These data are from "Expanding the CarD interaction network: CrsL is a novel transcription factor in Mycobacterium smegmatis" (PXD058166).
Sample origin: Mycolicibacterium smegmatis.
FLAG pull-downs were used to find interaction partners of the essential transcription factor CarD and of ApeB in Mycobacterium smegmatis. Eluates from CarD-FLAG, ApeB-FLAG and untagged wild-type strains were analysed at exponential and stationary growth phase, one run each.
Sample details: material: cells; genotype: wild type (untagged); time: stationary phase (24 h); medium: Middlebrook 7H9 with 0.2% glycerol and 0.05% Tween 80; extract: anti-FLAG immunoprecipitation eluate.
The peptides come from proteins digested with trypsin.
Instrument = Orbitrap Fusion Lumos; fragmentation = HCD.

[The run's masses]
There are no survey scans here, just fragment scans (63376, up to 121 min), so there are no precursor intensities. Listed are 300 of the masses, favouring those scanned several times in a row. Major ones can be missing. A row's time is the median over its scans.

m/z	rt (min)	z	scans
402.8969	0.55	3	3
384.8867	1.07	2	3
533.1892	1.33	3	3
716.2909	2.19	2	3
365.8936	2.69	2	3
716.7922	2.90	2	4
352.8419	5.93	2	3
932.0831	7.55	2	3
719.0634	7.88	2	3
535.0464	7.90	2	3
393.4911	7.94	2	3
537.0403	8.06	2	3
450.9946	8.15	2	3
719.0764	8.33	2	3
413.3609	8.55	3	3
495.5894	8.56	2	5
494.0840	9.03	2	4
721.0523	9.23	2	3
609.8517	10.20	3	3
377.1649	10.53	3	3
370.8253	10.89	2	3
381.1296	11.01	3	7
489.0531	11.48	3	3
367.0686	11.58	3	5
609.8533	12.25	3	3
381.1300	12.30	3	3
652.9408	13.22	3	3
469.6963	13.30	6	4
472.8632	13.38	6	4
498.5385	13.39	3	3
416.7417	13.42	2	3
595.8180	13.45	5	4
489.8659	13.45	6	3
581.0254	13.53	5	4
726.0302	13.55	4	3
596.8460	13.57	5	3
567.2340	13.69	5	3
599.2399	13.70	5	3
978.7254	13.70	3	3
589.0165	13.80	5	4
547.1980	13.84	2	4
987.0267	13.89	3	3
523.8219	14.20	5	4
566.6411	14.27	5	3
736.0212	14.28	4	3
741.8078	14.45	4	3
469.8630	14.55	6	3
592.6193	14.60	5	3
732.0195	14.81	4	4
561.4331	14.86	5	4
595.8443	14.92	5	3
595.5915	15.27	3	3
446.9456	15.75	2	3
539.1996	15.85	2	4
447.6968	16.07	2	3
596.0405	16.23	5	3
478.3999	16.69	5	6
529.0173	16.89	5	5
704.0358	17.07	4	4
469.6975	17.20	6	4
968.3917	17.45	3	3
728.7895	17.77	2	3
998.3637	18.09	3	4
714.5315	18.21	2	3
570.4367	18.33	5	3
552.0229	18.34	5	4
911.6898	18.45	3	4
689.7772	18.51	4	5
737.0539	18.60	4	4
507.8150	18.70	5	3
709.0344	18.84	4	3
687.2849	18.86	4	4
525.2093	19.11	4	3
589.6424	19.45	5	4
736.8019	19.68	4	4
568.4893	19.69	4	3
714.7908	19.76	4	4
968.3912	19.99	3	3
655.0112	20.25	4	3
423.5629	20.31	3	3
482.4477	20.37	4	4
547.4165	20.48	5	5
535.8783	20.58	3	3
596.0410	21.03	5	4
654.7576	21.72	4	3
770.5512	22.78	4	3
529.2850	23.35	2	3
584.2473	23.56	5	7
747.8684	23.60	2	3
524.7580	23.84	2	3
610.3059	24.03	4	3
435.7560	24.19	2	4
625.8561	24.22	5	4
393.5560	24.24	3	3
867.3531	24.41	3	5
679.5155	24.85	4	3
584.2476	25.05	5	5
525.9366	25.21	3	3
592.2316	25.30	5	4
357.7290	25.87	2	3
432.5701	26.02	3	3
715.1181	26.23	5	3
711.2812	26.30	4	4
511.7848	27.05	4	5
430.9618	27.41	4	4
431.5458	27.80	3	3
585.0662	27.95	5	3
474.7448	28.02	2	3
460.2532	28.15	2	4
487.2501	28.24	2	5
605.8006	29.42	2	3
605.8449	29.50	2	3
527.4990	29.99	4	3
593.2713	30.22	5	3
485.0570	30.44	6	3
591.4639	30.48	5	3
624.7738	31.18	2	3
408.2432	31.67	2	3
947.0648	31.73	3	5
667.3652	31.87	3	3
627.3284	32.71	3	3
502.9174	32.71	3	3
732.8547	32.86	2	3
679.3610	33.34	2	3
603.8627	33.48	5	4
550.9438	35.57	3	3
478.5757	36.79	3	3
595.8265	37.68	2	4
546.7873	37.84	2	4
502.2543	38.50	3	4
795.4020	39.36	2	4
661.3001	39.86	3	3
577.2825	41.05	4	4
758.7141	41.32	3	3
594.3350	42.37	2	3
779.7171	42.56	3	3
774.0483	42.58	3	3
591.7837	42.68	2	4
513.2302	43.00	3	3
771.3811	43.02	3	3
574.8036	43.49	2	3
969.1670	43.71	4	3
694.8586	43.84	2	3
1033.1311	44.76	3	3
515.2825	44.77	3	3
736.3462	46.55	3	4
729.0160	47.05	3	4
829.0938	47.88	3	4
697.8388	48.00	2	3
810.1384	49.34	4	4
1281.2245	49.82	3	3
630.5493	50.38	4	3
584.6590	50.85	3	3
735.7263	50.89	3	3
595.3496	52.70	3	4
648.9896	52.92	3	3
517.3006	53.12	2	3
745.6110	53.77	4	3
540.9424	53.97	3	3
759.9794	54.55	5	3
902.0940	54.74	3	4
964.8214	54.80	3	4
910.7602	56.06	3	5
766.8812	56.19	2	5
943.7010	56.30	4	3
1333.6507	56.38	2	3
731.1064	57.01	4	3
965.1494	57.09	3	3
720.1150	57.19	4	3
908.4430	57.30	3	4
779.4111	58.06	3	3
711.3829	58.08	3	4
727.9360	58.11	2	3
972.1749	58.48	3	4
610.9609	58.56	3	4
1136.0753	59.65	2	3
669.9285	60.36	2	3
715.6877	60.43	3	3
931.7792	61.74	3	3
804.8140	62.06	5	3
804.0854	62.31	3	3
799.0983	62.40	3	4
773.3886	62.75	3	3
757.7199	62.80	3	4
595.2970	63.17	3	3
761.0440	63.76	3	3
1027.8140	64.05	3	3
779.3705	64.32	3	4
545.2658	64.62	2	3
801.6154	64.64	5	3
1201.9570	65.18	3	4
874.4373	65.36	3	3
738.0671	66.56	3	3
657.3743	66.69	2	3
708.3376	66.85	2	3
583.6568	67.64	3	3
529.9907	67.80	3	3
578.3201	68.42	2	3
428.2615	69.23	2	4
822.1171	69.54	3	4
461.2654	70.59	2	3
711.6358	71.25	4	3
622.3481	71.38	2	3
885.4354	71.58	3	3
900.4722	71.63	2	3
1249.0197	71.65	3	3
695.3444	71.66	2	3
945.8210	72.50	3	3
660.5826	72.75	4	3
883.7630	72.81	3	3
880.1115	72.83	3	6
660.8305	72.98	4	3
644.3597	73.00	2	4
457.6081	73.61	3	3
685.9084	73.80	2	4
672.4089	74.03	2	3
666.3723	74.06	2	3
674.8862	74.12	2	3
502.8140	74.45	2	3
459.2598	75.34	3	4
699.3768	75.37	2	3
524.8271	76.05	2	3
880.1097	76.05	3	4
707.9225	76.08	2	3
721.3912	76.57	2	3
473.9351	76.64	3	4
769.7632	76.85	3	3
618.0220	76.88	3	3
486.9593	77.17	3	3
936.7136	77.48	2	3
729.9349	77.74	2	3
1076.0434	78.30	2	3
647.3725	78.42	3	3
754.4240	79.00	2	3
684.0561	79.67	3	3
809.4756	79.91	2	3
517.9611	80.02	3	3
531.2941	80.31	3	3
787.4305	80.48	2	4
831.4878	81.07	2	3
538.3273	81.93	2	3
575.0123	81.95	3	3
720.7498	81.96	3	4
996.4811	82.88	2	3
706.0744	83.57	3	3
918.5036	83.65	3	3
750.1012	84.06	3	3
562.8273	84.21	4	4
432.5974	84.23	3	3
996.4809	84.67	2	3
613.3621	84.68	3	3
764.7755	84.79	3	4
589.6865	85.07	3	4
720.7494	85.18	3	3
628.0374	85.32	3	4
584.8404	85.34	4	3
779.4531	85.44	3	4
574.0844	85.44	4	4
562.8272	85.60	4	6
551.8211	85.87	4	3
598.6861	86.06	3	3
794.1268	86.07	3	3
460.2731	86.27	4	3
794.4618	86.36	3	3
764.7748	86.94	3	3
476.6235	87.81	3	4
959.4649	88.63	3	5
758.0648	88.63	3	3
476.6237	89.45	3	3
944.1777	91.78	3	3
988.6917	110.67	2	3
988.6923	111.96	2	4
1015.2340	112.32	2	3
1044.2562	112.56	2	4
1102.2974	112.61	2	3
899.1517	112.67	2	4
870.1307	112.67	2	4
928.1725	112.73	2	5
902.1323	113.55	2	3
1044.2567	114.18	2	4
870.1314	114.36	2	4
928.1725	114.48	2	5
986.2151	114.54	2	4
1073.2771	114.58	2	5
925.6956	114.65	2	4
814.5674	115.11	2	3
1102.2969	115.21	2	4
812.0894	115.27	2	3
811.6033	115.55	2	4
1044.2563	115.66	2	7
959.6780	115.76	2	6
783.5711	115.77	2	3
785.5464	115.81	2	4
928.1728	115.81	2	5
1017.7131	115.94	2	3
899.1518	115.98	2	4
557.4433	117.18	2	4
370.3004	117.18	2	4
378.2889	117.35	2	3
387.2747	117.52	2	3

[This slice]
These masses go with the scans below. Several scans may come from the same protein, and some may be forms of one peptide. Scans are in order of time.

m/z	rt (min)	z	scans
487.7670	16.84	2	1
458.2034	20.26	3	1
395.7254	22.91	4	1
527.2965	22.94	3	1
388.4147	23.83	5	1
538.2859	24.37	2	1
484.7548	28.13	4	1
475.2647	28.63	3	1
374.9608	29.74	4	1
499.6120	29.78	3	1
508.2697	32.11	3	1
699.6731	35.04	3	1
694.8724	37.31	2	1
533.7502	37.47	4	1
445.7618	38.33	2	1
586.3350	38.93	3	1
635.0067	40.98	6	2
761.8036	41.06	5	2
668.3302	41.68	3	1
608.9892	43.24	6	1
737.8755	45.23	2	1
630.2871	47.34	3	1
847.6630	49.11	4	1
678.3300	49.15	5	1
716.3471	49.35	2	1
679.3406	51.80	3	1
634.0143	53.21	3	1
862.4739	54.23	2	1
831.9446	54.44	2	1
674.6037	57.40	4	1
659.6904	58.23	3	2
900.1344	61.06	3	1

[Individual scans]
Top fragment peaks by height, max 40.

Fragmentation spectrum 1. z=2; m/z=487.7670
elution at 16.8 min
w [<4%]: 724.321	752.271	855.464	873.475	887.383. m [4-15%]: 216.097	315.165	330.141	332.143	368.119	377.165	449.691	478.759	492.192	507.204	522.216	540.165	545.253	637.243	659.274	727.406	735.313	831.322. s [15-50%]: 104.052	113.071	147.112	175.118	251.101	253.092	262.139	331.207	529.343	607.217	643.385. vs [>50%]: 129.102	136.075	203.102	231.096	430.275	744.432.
Peak annotations: 175.12 y1, 331.21 y3, 430.28 y4, 529.34 y5, 643.39 y6, 744.43 y7, 873.48 y8, 231.10 b2, 332.14 b3, 545.25 b5, 727.41 y7-NH3, 855.46 y8-H2O, 203.10 a2, 478.76 prec-H2O++, 216.10 int TN, 315.17 int TNV
Leading candidate: TETNVVGVR [99%]
From: Cytochrome bc1 complex cytochrome b subunit (MSMEG_4263, A0R052)

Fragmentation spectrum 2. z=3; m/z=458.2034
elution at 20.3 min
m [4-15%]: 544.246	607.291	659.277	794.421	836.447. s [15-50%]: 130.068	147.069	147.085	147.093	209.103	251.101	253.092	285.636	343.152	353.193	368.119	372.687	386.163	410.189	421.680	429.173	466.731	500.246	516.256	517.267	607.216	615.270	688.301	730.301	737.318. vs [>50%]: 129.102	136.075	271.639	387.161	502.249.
Peak annotations: 387.16 b3, 500.25 b4, 615.27 b5, 730.30 b6
Leading candidate: RDDLDDDSAHLT [75%]
From: SalK (MSMEG_3253, A0QXC6), if the peptide is right

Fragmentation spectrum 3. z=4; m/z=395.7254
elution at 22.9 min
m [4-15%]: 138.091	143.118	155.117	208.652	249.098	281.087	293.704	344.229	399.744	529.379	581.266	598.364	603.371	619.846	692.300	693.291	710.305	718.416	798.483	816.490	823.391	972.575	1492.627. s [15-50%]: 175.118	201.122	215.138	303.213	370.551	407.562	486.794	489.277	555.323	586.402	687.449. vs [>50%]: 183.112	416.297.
Peak annotations: 175.12 y1, 303.21 y2, 416.30 y3, 208.65 y3++, 529.38 y4, 586.40 y5, 293.70 y5++, 687.45 y6, 344.23 y6++, 816.49 y7, 972.58 y9, 486.79 y9++, 555.32 y10++, 370.55 y10+++, 619.85 y11++, 798.48 y7-H2O, 399.74 y7-H2O++, 201.12 a2
Leading candidate: EVLEHGVETGIIKR [99%]
From: Cytochrome bc1 complex cytochrome b subunit (MSMEG_4263, A0R052)

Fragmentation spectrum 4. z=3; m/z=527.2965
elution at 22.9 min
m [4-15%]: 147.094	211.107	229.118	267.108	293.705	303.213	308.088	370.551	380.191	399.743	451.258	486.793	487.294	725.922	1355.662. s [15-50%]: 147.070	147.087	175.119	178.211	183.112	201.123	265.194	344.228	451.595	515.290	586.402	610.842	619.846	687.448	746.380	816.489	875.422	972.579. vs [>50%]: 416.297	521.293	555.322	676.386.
Same neutral mass as scan 3, in a different charge state and at about the same time. The peaks in common include that scan's y5++, y6, y6++, y7, y9, y9++, y10++ and y11++.
Peak annotations: 175.12 y1, 303.21 y2, 416.30 y3, 265.19 y4++, 586.40 y5, 293.71 y5++, 687.45 y6, 344.23 y6++, 816.49 y7, 972.58 y9, 486.79 y9++, 555.32 y10++, 619.85 y11++, 676.39 y12++, 451.26 y12+++, 725.92 y13++, 229.12 b2, 399.74 y7-H2O++, 610.84 y11-H2O++, 211.11 b2-H2O, 746.38 b7-H2O, 875.42 b8-H2O, 201.12 a2, 521.29 prec-H2O+++, 267.11 int EH, 380.19 int LEH, 451.60 y12+++ 13C, 487.29 y9++ 13C
Leading candidate: EVLEHGVETGIIKR [99%]
From: Cytochrome bc1 complex cytochrome b subunit (MSMEG_4263, A0R052)

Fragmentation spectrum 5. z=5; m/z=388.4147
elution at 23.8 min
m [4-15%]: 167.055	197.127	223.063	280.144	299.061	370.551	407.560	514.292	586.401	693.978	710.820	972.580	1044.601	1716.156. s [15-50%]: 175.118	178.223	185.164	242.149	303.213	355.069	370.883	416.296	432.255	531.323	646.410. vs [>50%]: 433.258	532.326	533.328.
Relative to scan 3, the neutral mass is about 358.16 Da heavier. Recurring here: that scan's y1, y2, y3, y5, y9 and y10+++.
Peak annotations: 175.12 y1, 303.21 y2, 416.30 y3, 586.40 y5, 972.58 y9, 370.55 y10+++, 370.88 y10+++ 13C
Leading candidate: SDREVLEHGVETGIIKR [90%]
From: Cytochrome bc1 complex cytochrome b subunit (MSMEG_4263, A0R052)

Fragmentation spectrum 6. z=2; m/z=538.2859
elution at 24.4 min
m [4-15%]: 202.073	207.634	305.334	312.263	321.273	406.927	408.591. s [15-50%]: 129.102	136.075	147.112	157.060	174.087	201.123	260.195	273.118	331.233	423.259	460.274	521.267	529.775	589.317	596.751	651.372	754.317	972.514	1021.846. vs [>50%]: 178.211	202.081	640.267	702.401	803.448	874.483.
Peak annotations: 147.11 y1, 260.20 y2, 331.23 y3, 460.27 y4, 589.32 y5, 702.40 y6, 803.45 y7, 874.48 y8, 202.08 b2, 273.12 b3, 129.10 y1-H2O, 174.09 a2, 529.78 prec-NH3++
Leading candidate: NSATLEEAIK [99%]
From: ESX-1 secretion system protein EccCb1 (eccCb1, A0QNJ2)

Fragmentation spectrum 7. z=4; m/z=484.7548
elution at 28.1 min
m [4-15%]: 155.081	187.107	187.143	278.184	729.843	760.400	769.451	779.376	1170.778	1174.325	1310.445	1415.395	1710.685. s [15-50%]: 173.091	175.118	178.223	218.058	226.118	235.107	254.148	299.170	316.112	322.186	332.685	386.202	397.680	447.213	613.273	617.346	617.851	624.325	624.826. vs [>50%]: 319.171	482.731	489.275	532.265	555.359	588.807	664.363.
Peak annotations: 175.12 y1, 319.17 y3, 489.28 y5, 397.68 b7++, 447.21 b8++, 482.73 b9++, 532.27 b10++, 588.81 b11++, 624.33 b12++, 624.83 b12++ 13C
Leading candidate: EQRGDAHVAVLAAEGISGR [99%]
From: SalK (MSMEG_3253, A0QXC6)

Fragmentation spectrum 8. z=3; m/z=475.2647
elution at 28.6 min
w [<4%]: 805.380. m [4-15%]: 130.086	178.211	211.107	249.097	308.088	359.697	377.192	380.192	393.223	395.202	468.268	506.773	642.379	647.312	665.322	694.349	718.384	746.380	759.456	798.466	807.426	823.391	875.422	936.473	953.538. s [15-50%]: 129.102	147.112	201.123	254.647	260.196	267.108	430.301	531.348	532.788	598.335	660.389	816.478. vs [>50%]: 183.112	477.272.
Relative to scan 4, the neutral mass is about 156.10 Da lighter. Shifted by that mass: that scan's y2 to 147.11 (y1 here), y3 to 260.20 (y2 here), y5 to 430.30 (y4 here), y6 to 531.35 (y5 here), y7 to 660.39 (y6 here).
Peak annotations: 147.11 y1, 260.20 y2, 430.30 y4, 531.35 y5, 660.39 y6, 759.46 y7, 816.48 y8, 953.54 y9, 477.27 y9++, 598.34 y11++, 665.32 b6, 129.10 y1-H2O, 130.09 y1-NH3, 642.38 y6-H2O, 798.47 y8-H2O, 468.27 y9-H2O++, 532.79 y10-H2O++, 211.11 b2-H2O, 647.31 b6-H2O, 746.38 b7-H2O, 875.42 b8-H2O, 201.12 a2, 249.10 int EH-H2O, 267.11 int EH, 380.19 int LEH
Leading candidate: EVLEHGVETGIIK [99%]
From: Cytochrome bc1 complex cytochrome b subunit (MSMEG_4263, A0R052)

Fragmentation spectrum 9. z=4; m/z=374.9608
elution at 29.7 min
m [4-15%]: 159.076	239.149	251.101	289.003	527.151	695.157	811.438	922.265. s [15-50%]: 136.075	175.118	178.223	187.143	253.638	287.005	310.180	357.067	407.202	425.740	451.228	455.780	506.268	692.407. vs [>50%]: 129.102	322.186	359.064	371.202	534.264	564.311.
Peak annotations: 175.12 y1, 322.19 y2, 451.23 y3, 564.31 y4, 692.41 y5, 425.74 y7++, 371.20 b3, 534.26 b4, 239.15 b2-NH3, 506.27 a4, 159.08 int GT, 136.08 imm Y
Leading candidate: VRDYLGTKIEFR [99%]
From: ESX-1 secretion system protein EccCb1 (eccCb1, A0QNJ2)

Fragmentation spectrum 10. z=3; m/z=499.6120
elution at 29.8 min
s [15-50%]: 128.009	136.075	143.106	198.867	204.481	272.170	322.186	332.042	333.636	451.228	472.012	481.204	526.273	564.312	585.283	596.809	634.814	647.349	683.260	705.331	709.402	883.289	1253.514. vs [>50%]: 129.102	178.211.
The same neutral mass as scan 9, in a different charge state and at about the same time. The peaks in common include scan 9's y2, y3 and y4.
Peak annotations: 322.19 y2, 451.23 y3, 564.31 y4, 647.35 b5, 136.08 imm Y
Leading candidate: VRDYLGTKIEFR [90%]
From: ESX-1 secretion system protein EccCb1 (eccCb1, A0QNJ2)

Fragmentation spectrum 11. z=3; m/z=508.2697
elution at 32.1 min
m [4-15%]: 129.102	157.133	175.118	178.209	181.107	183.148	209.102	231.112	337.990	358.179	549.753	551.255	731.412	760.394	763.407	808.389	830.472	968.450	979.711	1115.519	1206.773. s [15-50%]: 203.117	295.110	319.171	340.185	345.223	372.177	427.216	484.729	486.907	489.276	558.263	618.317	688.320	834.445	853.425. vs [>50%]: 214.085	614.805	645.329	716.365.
Against scan 7, this peptide measures about 413.20 Da lighter. Shared peaks include scan 7's y1, y3 and y5.
Peak annotations: 175.12 y1, 319.17 y3, 489.28 y5, 618.32 y6, 760.39 y8, 551.26 b6, 763.41 b8, 834.45 b9
Leading candidate: GDAHVAVLAAEGISGR [90%]
From: SalK (MSMEG_3253, A0QXC6)
Likely also present: FM[Oxidation]IFDHAGNEVAR (3+), giving 295.11 b2, 345.22 y3, 645.33 y6, 716.37 y7, 853.43 y8, 968.45 y9, 1115.52 y10

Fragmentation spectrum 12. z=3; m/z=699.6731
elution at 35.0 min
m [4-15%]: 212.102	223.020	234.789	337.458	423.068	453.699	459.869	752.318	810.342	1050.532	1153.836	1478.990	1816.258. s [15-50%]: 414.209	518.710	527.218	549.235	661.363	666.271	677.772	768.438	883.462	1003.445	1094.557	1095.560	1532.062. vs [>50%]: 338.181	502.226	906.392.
Peak annotations: 338.18 y2, 752.32 y6, 906.39 y8, 453.70 y8++, 1003.45 y9, 502.23 y9++, 768.44 b6, 883.46 b7, 1094.56 b9, 212.10 int PN, 414.21 int YLH, 1095.56 b9 13C
Leading candidate: IYLHQLDPNPPGPDSDYR [90%]
From: ESX-1 secretion system protein EccCb1 (eccCb1, A0QNJ2)

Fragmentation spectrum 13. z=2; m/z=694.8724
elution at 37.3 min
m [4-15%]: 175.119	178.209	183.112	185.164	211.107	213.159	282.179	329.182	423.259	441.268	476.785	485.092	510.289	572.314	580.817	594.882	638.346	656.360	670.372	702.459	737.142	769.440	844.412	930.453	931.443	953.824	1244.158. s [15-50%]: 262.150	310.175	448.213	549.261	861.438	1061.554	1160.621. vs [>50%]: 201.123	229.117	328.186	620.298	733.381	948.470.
Peak annotations: 175.12 y1, 262.15 y2, 448.21 y4, 549.26 y5, 620.30 y6, 733.38 y7, 861.44 y8, 948.47 y9, 1061.55 y10, 1160.62 y11, 580.82 y11++, 229.12 b2, 328.19 b3, 441.27 b4, 656.36 b6, 769.44 b7, 844.41 y8-NH3, 930.45 y9-H2O, 931.44 y9-NH3, 211.11 b2-H2O, 310.18 b3-H2O, 423.26 b4-H2O, 510.29 b5-H2O, 638.35 b6-H2O, 201.12 a2, 185.16 int VL-CO, 213.16 int VL, 329.18 int LSQ
Leading candidate: EVVLSQLATGESR [99%]
From: ESX-1 secretion system protein EccCb1 (eccCb1, A0QNJ2)

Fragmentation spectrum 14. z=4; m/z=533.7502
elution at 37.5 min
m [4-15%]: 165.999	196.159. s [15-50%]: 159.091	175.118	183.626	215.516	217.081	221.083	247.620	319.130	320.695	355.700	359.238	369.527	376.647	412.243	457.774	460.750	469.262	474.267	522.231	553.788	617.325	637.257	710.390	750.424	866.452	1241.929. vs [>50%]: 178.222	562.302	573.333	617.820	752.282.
Peak annotations: 175.12 y1, 359.24 y3, 474.27 y4, 573.33 y5, 710.39 y6, 355.70 y6++, 412.24 y7++, 469.26 y8++, 562.30 y9++, 522.23 b4, 637.26 b5, 319.13 b5++, 752.28 b6, 376.65 b6++, 460.75 y8-NH3++, 553.79 y9-NH3++, 617.33 y10-H2O++, 617.82 y10-NH3++, 159.09 imm W
Leading candidate: SRDYDDEQWNLHVDALR [99%]
From: SalK (MSMEG_3253, A0QXC6)

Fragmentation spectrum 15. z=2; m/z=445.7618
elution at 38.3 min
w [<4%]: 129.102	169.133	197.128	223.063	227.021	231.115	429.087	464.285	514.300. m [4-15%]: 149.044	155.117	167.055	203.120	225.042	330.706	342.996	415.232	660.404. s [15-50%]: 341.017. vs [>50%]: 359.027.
Peak annotations: 464.29 y4, 660.40 y6, 330.71 y6++, 231.12 b2, 129.10 y1-H2O, 203.12 a2
Leading candidate: VMPVFAVK [90%]
From: Cytochrome bc1 complex cytochrome b subunit (MSMEG_4263, A0R052)

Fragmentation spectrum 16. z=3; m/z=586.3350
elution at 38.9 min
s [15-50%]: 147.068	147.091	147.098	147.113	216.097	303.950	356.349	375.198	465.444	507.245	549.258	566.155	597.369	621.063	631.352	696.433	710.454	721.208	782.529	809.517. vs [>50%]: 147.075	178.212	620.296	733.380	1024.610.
Compared with scan 13, the neutral mass is about 368.25 Da heavier. Shared peaks include that scan's y5, y6 and y7. Moved by the same mass: scan 13's b2 to 597.37 (b5 here), b3 to 696.43 (b6 here), b4 to 809.52 (b7 here), b6 to 1024.61 (b9 here).
Peak annotations: 549.26 y5, 620.30 y6, 733.38 y7, 597.37 b5, 696.43 b6, 809.52 b7, 1024.61 b9, 216.10 y4-NH3++
Leading candidate: VLREVVLSQLATGESR [90%]
From: ESX-1 secretion system protein EccCb1 (eccCb1, A0QNJ2)

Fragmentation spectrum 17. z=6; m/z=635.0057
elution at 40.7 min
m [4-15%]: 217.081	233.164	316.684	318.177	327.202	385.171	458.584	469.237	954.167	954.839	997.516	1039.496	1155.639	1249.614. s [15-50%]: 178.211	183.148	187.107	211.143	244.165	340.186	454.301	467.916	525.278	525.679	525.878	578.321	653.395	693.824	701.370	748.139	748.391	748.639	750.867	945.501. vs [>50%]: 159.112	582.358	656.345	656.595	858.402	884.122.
Peak annotations: 244.17 y2, 454.30 y4, 582.36 y6, 653.40 y7, 327.20 y7++, 945.50 y9, 1155.64 y11, 578.32 y11++, 316.68 b6++, 701.37 b12++, 467.92 b12+++, 884.12 b24+++, 954.17 b26+++, 340.19 int PLE
Leading candidate: RLPHGAYVELHQPLGPVDEHGHPIPLEYAGAPLPK [60%]
From: Cytochrome bc1 complex cytochrome b subunit (MSMEG_4263, A0R052), if the peptide is right

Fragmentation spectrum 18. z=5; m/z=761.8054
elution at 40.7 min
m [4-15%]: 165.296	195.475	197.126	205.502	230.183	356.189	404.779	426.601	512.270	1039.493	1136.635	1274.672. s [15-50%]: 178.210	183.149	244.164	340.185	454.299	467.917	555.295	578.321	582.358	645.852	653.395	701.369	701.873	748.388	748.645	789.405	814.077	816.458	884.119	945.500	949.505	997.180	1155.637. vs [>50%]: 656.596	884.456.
Peak annotations: 244.16 y2, 454.30 y4, 582.36 y6, 653.40 y7, 816.46 y8, 945.50 y9, 1155.64 y11, 578.32 y11++, 512.27 b9++, 701.37 b12++, 467.92 b12+++, 814.08 b22+++, 884.12 b24+++, 997.18 b27+++, 197.13 int PV, 340.19 int PLE, 701.87 b12++ 13C, 884.46 b24+++ 13C
Leading candidate: RLPHGAYVELHQPLGPVDEHGHPIPLEYAGAPLPK [90%]
From: Cytochrome bc1 complex cytochrome b subunit (MSMEG_4263, A0R052)

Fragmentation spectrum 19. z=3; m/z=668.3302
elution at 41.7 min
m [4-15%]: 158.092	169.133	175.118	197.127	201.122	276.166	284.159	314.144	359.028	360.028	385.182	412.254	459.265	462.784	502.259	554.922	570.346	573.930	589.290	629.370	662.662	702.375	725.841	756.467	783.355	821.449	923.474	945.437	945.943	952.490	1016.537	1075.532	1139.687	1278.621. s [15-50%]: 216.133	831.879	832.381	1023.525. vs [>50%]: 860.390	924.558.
Peak annotations: 175.12 y1, 276.17 y2, 502.26 y4, 589.29 y5, 702.38 y6, 1016.54 y9, 1278.62 y11, 725.84 y13++, 783.36 y14++, 831.88 y15++, 860.39 y16++, 573.93 y16+++, 945.44 y18++, 158.09 y1-NH3, 832.38 y15++ 13C, 945.94 y18++ 13C
Leading candidate: IGIGPDGDFDADKLSPETR [99%]
From: Cell envelope protein (MSMEI_4089, I7G4J4)

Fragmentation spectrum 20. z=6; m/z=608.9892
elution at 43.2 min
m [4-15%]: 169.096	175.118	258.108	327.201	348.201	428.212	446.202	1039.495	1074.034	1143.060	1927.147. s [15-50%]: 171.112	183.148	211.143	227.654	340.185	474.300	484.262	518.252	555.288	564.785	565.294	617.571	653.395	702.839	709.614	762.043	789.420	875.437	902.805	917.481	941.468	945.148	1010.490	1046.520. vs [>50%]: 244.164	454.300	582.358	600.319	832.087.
Compared with scan 18, this peptide measures about 156.10 Da lighter. The peaks in common include scan 18's y2, y4, y6 and y7. Moved by the same mass, divided by the ion's charge: scan 18's b22+++ to 762.04 (b21+++ here), b24+++ to 832.09 (b23+++ here), b27+++ to 945.15 (b26+++ here).
Peak annotations: 244.16 y2, 454.30 y4, 227.65 y4++, 582.36 y6, 653.40 y7, 327.20 y7++, 211.14 b2, 348.20 b3, 1074.03 b20++, 762.04 b21+++, 832.09 b23+++, 945.15 b26+++, 183.15 a2, 169.10 int AP, 171.11 int LG, 340.19 int PLE
Leading candidate: LPHGAYVELHQPLGPVDEHGHPIPLEYAGAPLPK [90%]
From: Cytochrome bc1 complex cytochrome b subunit (MSMEG_4263, A0R052)

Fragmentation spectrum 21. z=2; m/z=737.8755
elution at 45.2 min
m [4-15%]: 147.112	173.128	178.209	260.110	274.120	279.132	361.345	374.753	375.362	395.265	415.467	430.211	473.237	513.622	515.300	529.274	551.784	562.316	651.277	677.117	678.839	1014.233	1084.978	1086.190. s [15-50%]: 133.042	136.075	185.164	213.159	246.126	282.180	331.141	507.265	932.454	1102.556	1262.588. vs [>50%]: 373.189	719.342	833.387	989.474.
Peak annotations: 507.27 y5, 719.34 y7, 833.39 y8, 932.45 y9, 989.47 y10, 1102.56 y11, 551.78 y11++, 1262.59 y12, 213.16 b2, 373.19 b3, 185.16 a2, 246.13 int LC[Carbamidomethyl]-CO, 274.12 int LC[Carbamidomethyl], 331.14 int C[Carbamidomethyl]LG, 430.21 int C[Carbamidomethyl]LGV, 133.04 imm C(cam)
Leading candidate: VLC[Carbamidomethyl]LGVNPDAGRFG [99%]
From: Mycobacterium membrane protein (MSMEI_4561, I7FQJ7)

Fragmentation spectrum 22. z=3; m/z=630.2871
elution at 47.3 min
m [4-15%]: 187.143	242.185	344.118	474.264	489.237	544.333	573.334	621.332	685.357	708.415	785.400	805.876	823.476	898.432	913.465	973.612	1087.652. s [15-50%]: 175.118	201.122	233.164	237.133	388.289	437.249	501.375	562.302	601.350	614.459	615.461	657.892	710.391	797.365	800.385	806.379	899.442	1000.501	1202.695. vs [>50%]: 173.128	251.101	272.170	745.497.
Against scan 14, this peptide measures about 243.13 Da lighter. Shared peaks include that scan's y1, y4, y5, y6 and y9++.
Peak annotations: 175.12 y1, 474.26 y4, 573.33 y5, 710.39 y6, 823.48 y7, 562.30 y9++, 805.88 y13++, 797.37 y13-NH3++, 251.10 a2, 806.38 y13++ 13C
Leading candidate: DYDDEQWNLHVDALR [99%]
From: SalK (MSMEG_3253, A0QXC6)
Likely also present: SIVHPSYNSNTLNNDIMLIKLK (4+), giving 201.12 b2, 388.29 y3, 437.25 b4, 501.38 y4, 614.46 y5, 621.33 b6, 745.50 y6, 898.43 b8, 973.61 y8, 1087.65 y9

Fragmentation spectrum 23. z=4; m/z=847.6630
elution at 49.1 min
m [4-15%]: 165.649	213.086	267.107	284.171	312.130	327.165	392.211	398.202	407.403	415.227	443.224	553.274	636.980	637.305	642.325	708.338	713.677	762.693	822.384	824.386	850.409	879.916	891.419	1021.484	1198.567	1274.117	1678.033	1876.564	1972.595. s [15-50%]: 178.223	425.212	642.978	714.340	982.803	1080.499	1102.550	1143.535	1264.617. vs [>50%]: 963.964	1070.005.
Peak annotations: 284.17 y2, 708.34 y6, 850.41 y8, 1080.50 y10, 1264.62 y12, 879.92 y16++, 963.96 y18++, 642.98 y18+++, 1021.48 y19++, 1070.01 y20++, 713.68 y20+++, 1143.54 y21++, 762.69 y21+++, 443.22 b6, 1102.55 b13, 553.27 y5-H2O, 425.21 b6-H2O, 824.39 b11-H2O, 415.23 a6, 213.09 int PD, 267.11 int EH, 327.17 int APGT
Leading candidate: LGSGGAPGTGSFLFPDPAVEHEALTEAAHASEHK [90%]
From: Cytochrome bc1 complex cytochrome b subunit (MSMEG_4263, A0R052)

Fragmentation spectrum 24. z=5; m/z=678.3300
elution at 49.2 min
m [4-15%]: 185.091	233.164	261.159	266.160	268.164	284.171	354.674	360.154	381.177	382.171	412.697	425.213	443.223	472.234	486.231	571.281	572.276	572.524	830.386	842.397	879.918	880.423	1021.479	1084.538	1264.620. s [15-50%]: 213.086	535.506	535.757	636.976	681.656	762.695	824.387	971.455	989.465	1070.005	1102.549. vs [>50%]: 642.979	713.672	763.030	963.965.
Same neutral mass as scan 23, at another charge and at about the same time. Recurring here: scan 23's y12, y16++, y18++, y18+++, y19++, y20++, y20+++ and y21+++.
Peak annotations: 284.17 y2, 571.28 y5, 354.67 y6++, 1264.62 y12, 830.39 y15++, 879.92 y16++, 963.97 y18++, 642.98 y18+++, 1021.48 y19++, 1070.01 y20++, 713.67 y20+++, 762.70 y21+++, 443.22 b6, 842.40 b11, 989.47 b12, 1102.55 b13, 266.16 y2-H2O, 425.21 b6-H2O, 824.39 b11-H2O, 971.46 b12-H2O, 1084.54 b13-H2O, 185.09 int PD-CO, 213.09 int PD, 233.16 int FL-CO, 261.16 int FL, 268.16 int PAV, 360.15 int FPD, 381.18 int PDPA, 763.03 y21+++ 13C, 880.42 y16++ 13C
Leading candidate: LGSGGAPGTGSFLFPDPAVEHEALTEAAHASEHK [90%]
From: Cytochrome bc1 complex cytochrome b subunit (MSMEG_4263, A0R052)

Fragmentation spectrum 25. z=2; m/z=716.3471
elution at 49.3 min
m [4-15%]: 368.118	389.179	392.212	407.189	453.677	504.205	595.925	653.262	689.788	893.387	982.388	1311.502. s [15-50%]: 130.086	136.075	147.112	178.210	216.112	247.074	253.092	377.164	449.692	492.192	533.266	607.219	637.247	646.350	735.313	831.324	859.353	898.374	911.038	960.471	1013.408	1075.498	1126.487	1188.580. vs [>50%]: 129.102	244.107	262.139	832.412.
Peak annotations: 533.27 y5, 646.35 y6, 832.41 y8, 960.47 y10, 1075.50 y11, 1188.58 y12, 244.11 b2, 216.11 a2
Leading candidate: GWLDGAGELTEAGR [90%]
From: SalK (MSMEG_3253, A0QXC6)

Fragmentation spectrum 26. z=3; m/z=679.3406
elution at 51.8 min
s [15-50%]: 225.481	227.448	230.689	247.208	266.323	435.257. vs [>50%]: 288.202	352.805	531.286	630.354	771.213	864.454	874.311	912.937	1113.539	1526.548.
Peak annotations: 288.20 y2, 531.29 y5, 630.35 y6, 864.45 y8
Leading candidate: AIQTPNADTPYSFVGADLR [60%]
From: Cell envelope protein (MSMEI_4089, I7G4J4), if the peptide is right

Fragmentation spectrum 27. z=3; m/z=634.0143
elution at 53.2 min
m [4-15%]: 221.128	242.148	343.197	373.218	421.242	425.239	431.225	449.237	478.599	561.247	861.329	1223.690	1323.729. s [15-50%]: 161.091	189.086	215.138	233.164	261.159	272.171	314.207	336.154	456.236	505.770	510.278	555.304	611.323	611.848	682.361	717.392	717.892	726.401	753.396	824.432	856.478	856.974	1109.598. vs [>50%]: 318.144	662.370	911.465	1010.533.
Peak annotations: 272.17 y2, 373.22 y3, 510.28 y4, 611.32 y5, 682.36 y6, 753.40 y7, 824.43 y8, 911.47 y9, 456.24 y9++, 1010.53 y10, 505.77 y10++, 1109.60 y11, 555.30 y11++, 611.85 y12++, 1323.73 y13, 662.37 y13++, 726.40 y14++, 856.48 y16++, 189.09 b2, 336.15 b3, 449.24 b4, 717.39 y14-H2O++, 717.89 y14-NH3++, 318.14 b3-H2O, 431.23 b4-H2O, 161.09 a2, 421.24 a4, 215.14 int TL, 233.16 int FL-CO, 242.15 int LQ, 261.16 int FL, 314.21 int TLV, 343.20 int LQT, 856.97 y16++ 13C
Leading candidate: STFLQTLVVSAAATHTPR [99%]
From: ESX-1 secretion system protein EccCb1 (eccCb1, A0QNJ2)

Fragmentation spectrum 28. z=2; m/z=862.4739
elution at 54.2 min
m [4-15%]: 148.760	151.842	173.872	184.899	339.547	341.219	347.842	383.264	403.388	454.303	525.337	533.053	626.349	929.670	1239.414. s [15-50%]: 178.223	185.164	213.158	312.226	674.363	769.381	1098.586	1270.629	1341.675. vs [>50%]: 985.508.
Peak annotations: 674.36 y6, 985.51 y9, 1098.59 y10, 1270.63 y12, 1341.68 y13, 213.16 b2, 312.23 b3, 383.26 b4, 454.30 b5, 626.35 b7, 185.16 a2, 341.22 int VVAA
Leading candidate: LVVAAGDIPVDTPMGLR [90%]
From: SalK (MSMEG_3253, A0QXC6)

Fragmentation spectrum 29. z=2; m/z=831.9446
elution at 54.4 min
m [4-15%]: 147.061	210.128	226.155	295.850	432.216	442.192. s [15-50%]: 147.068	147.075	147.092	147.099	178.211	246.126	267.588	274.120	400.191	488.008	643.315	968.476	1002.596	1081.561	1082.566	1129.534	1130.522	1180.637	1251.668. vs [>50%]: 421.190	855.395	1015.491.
Peak annotations: 643.32 y5, 855.40 y7, 968.48 y8, 1081.56 y9, 1180.64 y10, 1251.67 y11, 1082.57 y9 13C
Leading candidate: TGPGVAVLLPDAAYYR [90%]
From: NADH ubiquinone oxidoreductase subunit 5 (MSMEG_0848, A0QQR3)

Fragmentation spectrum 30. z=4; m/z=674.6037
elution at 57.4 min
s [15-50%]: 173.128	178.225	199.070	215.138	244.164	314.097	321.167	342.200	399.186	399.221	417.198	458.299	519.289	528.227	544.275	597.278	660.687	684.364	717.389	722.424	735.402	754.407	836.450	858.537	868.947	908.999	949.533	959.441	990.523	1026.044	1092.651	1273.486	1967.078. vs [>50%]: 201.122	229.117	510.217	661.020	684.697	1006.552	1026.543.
Peak annotations: 244.16 y2, 519.29 y5, 858.54 y8, 1092.65 y10, 722.42 y13++, 909.00 y16++, 990.52 y17++, 660.69 y17+++, 1026.04 y18++, 684.36 y18+++, 717.39 y19+++, 199.07 b2-H2O, 314.10 b3-H2O, 528.23 b5-H2O, 417.20 int SDLT, 661.02 y17+++ 13C, 684.70 y18+++ 13C
Leading candidate: ESDLTVAYNQMHLTPHLLIFGAPK [90%]
From: ESX-1 secretion system protein EccCb1 (eccCb1, A0QNJ2)

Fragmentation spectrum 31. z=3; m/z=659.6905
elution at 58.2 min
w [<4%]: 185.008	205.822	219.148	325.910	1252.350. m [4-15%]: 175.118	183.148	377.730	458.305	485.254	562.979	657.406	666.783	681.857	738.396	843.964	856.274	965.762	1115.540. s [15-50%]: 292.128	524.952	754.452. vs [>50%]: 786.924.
Peak annotations: 175.12 y1, 458.31 y4, 681.86 y12++, 738.40 y13++, 786.92 y14++, 292.13 b3
Leading candidate: SGFLPLGNADRIYDAVIR [90%]
From: NADH ubiquinone oxidoreductase subunit 5 (MSMEG_0848, A0QQR3)

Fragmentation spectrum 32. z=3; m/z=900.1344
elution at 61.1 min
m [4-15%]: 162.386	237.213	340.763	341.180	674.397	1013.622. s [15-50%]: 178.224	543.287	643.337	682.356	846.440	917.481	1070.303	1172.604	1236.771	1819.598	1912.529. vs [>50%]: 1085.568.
Peak annotations: 674.40 y5, 846.44 y7, 917.48 y8, 1085.57 y10, 543.29 y10++, 1172.60 y11, 643.34 b7, 341.18 b4-H2O
Leading candidate: VSTAVGQPDIGPVAAYSPAAGDVTWLR [60%]
From: NADH ubiquinone oxidoreductase subunit 5 (MSMEG_0848, A0QQR3), if the peptide is right

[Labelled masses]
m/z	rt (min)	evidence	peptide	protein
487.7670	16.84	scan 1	TETNVVGVR	Cytochrome bc1 complex cytochrome b subunit (A0R052)
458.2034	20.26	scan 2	RDDLDDDSAHLT (uncertain)	SalK (A0QXC6), if the peptide is right
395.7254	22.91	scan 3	EVLEHGVETGIIKR	Cytochrome bc1 complex cytochrome b subunit (A0R052)
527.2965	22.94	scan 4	EVLEHGVETGIIKR	Cytochrome bc1 complex cytochrome b subunit (A0R052)
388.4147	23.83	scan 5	SDREVLEHGVETGIIKR	Cytochrome bc1 complex cytochrome b subunit (A0R052)
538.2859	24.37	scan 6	NSATLEEAIK	eccCb1
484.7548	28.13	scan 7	EQRGDAHVAVLAAEGISGR	SalK (A0QXC6)
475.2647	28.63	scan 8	EVLEHGVETGIIK	Cytochrome bc1 complex cytochrome b subunit (A0R052)
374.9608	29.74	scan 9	VRDYLGTKIEFR	eccCb1
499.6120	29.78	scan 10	VRDYLGTKIEFR	eccCb1
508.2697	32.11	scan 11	GDAHVAVLAAEGISGR	SalK (A0QXC6)
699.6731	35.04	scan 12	IYLHQLDPNPPGPDSDYR	eccCb1
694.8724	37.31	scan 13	EVVLSQLATGESR	eccCb1
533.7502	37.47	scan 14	SRDYDDEQWNLHVDALR	SalK (A0QXC6)
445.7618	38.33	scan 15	VMPVFAVK	Cytochrome bc1 complex cytochrome b subunit (A0R052)
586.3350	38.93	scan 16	VLREVVLSQLATGESR	eccCb1
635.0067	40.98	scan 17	RLPHGAYVELHQPLGPVDEHGHPIPLEYAGAPLPK (uncertain)	Cytochrome bc1 complex cytochrome b subunit (A0R052), if the peptide is right
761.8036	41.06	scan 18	RLPHGAYVELHQPLGPVDEHGHPIPLEYAGAPLPK	Cytochrome bc1 complex cytochrome b subunit (A0R052)
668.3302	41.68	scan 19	IGIGPDGDFDADKLSPETR	Cell envelope protein (I7G4J4)
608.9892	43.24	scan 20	LPHGAYVELHQPLGPVDEHGHPIPLEYAGAPLPK	Cytochrome bc1 complex cytochrome b subunit (A0R052)
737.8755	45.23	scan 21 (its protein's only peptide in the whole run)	VLC[Carbamidomethyl]LGVNPDAGRFG	Mycobacterium membrane protein (I7FQJ7) (rests on one peptide)
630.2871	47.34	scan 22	DYDDEQWNLHVDALR	SalK (A0QXC6)
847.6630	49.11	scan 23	LGSGGAPGTGSFLFPDPAVEHEALTEAAHASEHK	Cytochrome bc1 complex cytochrome b subunit (A0R052)
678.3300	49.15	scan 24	LGSGGAPGTGSFLFPDPAVEHEALTEAAHASEHK	Cytochrome bc1 complex cytochrome b subunit (A0R052)
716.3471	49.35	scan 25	GWLDGAGELTEAGR	SalK (A0QXC6)
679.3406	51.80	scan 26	AIQTPNADTPYSFVGADLR (uncertain)	Cell envelope protein (I7G4J4), if the peptide is right
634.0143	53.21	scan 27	STFLQTLVVSAAATHTPR	eccCb1
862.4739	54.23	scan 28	LVVAAGDIPVDTPMGLR	SalK (A0QXC6)
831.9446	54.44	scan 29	TGPGVAVLLPDAAYYR	NADH ubiquinone oxidoreductase subunit 5 (A0QQR3)
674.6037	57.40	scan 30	ESDLTVAYNQMHLTPHLLIFGAPK	eccCb1
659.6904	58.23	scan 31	SGFLPLGNADRIYDAVIR	NADH ubiquinone oxidoreductase subunit 5 (A0QQR3)
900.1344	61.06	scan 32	VSTAVGQPDIGPVAAYSPAAGDVTWLR (uncertain)	NADH ubiquinone oxidoreductase subunit 5 (A0QQR3), if the peptide is right

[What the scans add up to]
- Scans 1, 3, 4, 5, 8, 15, 18, 20, 23 and 24: 8 peptides of Cytochrome bc1 complex cytochrome b subunit (MSMEG_4263, A0R052). These scans cover residues 244-260, 436-486 and 491-524 of its 546 residues. Scan 17 may belong here too.
- Scans 6, 9, 10, 12, 13, 16, 27 and 30: 7 peptides of ESX-1 secretion system protein EccCb1 (eccCb1, A0QNJ2). These scans cover residues 9-24, 92-109, 241-252, 329-346, 357-380 and 432-441 of its 593 residues.
- Scans 7, 11, 14, 22, 25 and 28: 6 peptides of SalK (MSMEG_3253, A0QXC6). These scans cover residues 158-176, 196-212, 215-228 and 267-283 of its 295 residues. Scan 2 may belong here too.
- Scans 29 and 31: 2 peptides of NADH ubiquinone oxidoreductase subunit 5 (MSMEG_0848, A0QQR3). These scans cover residues 563-580 and 742-757 of its 993 residues. Scan 32 may belong here too.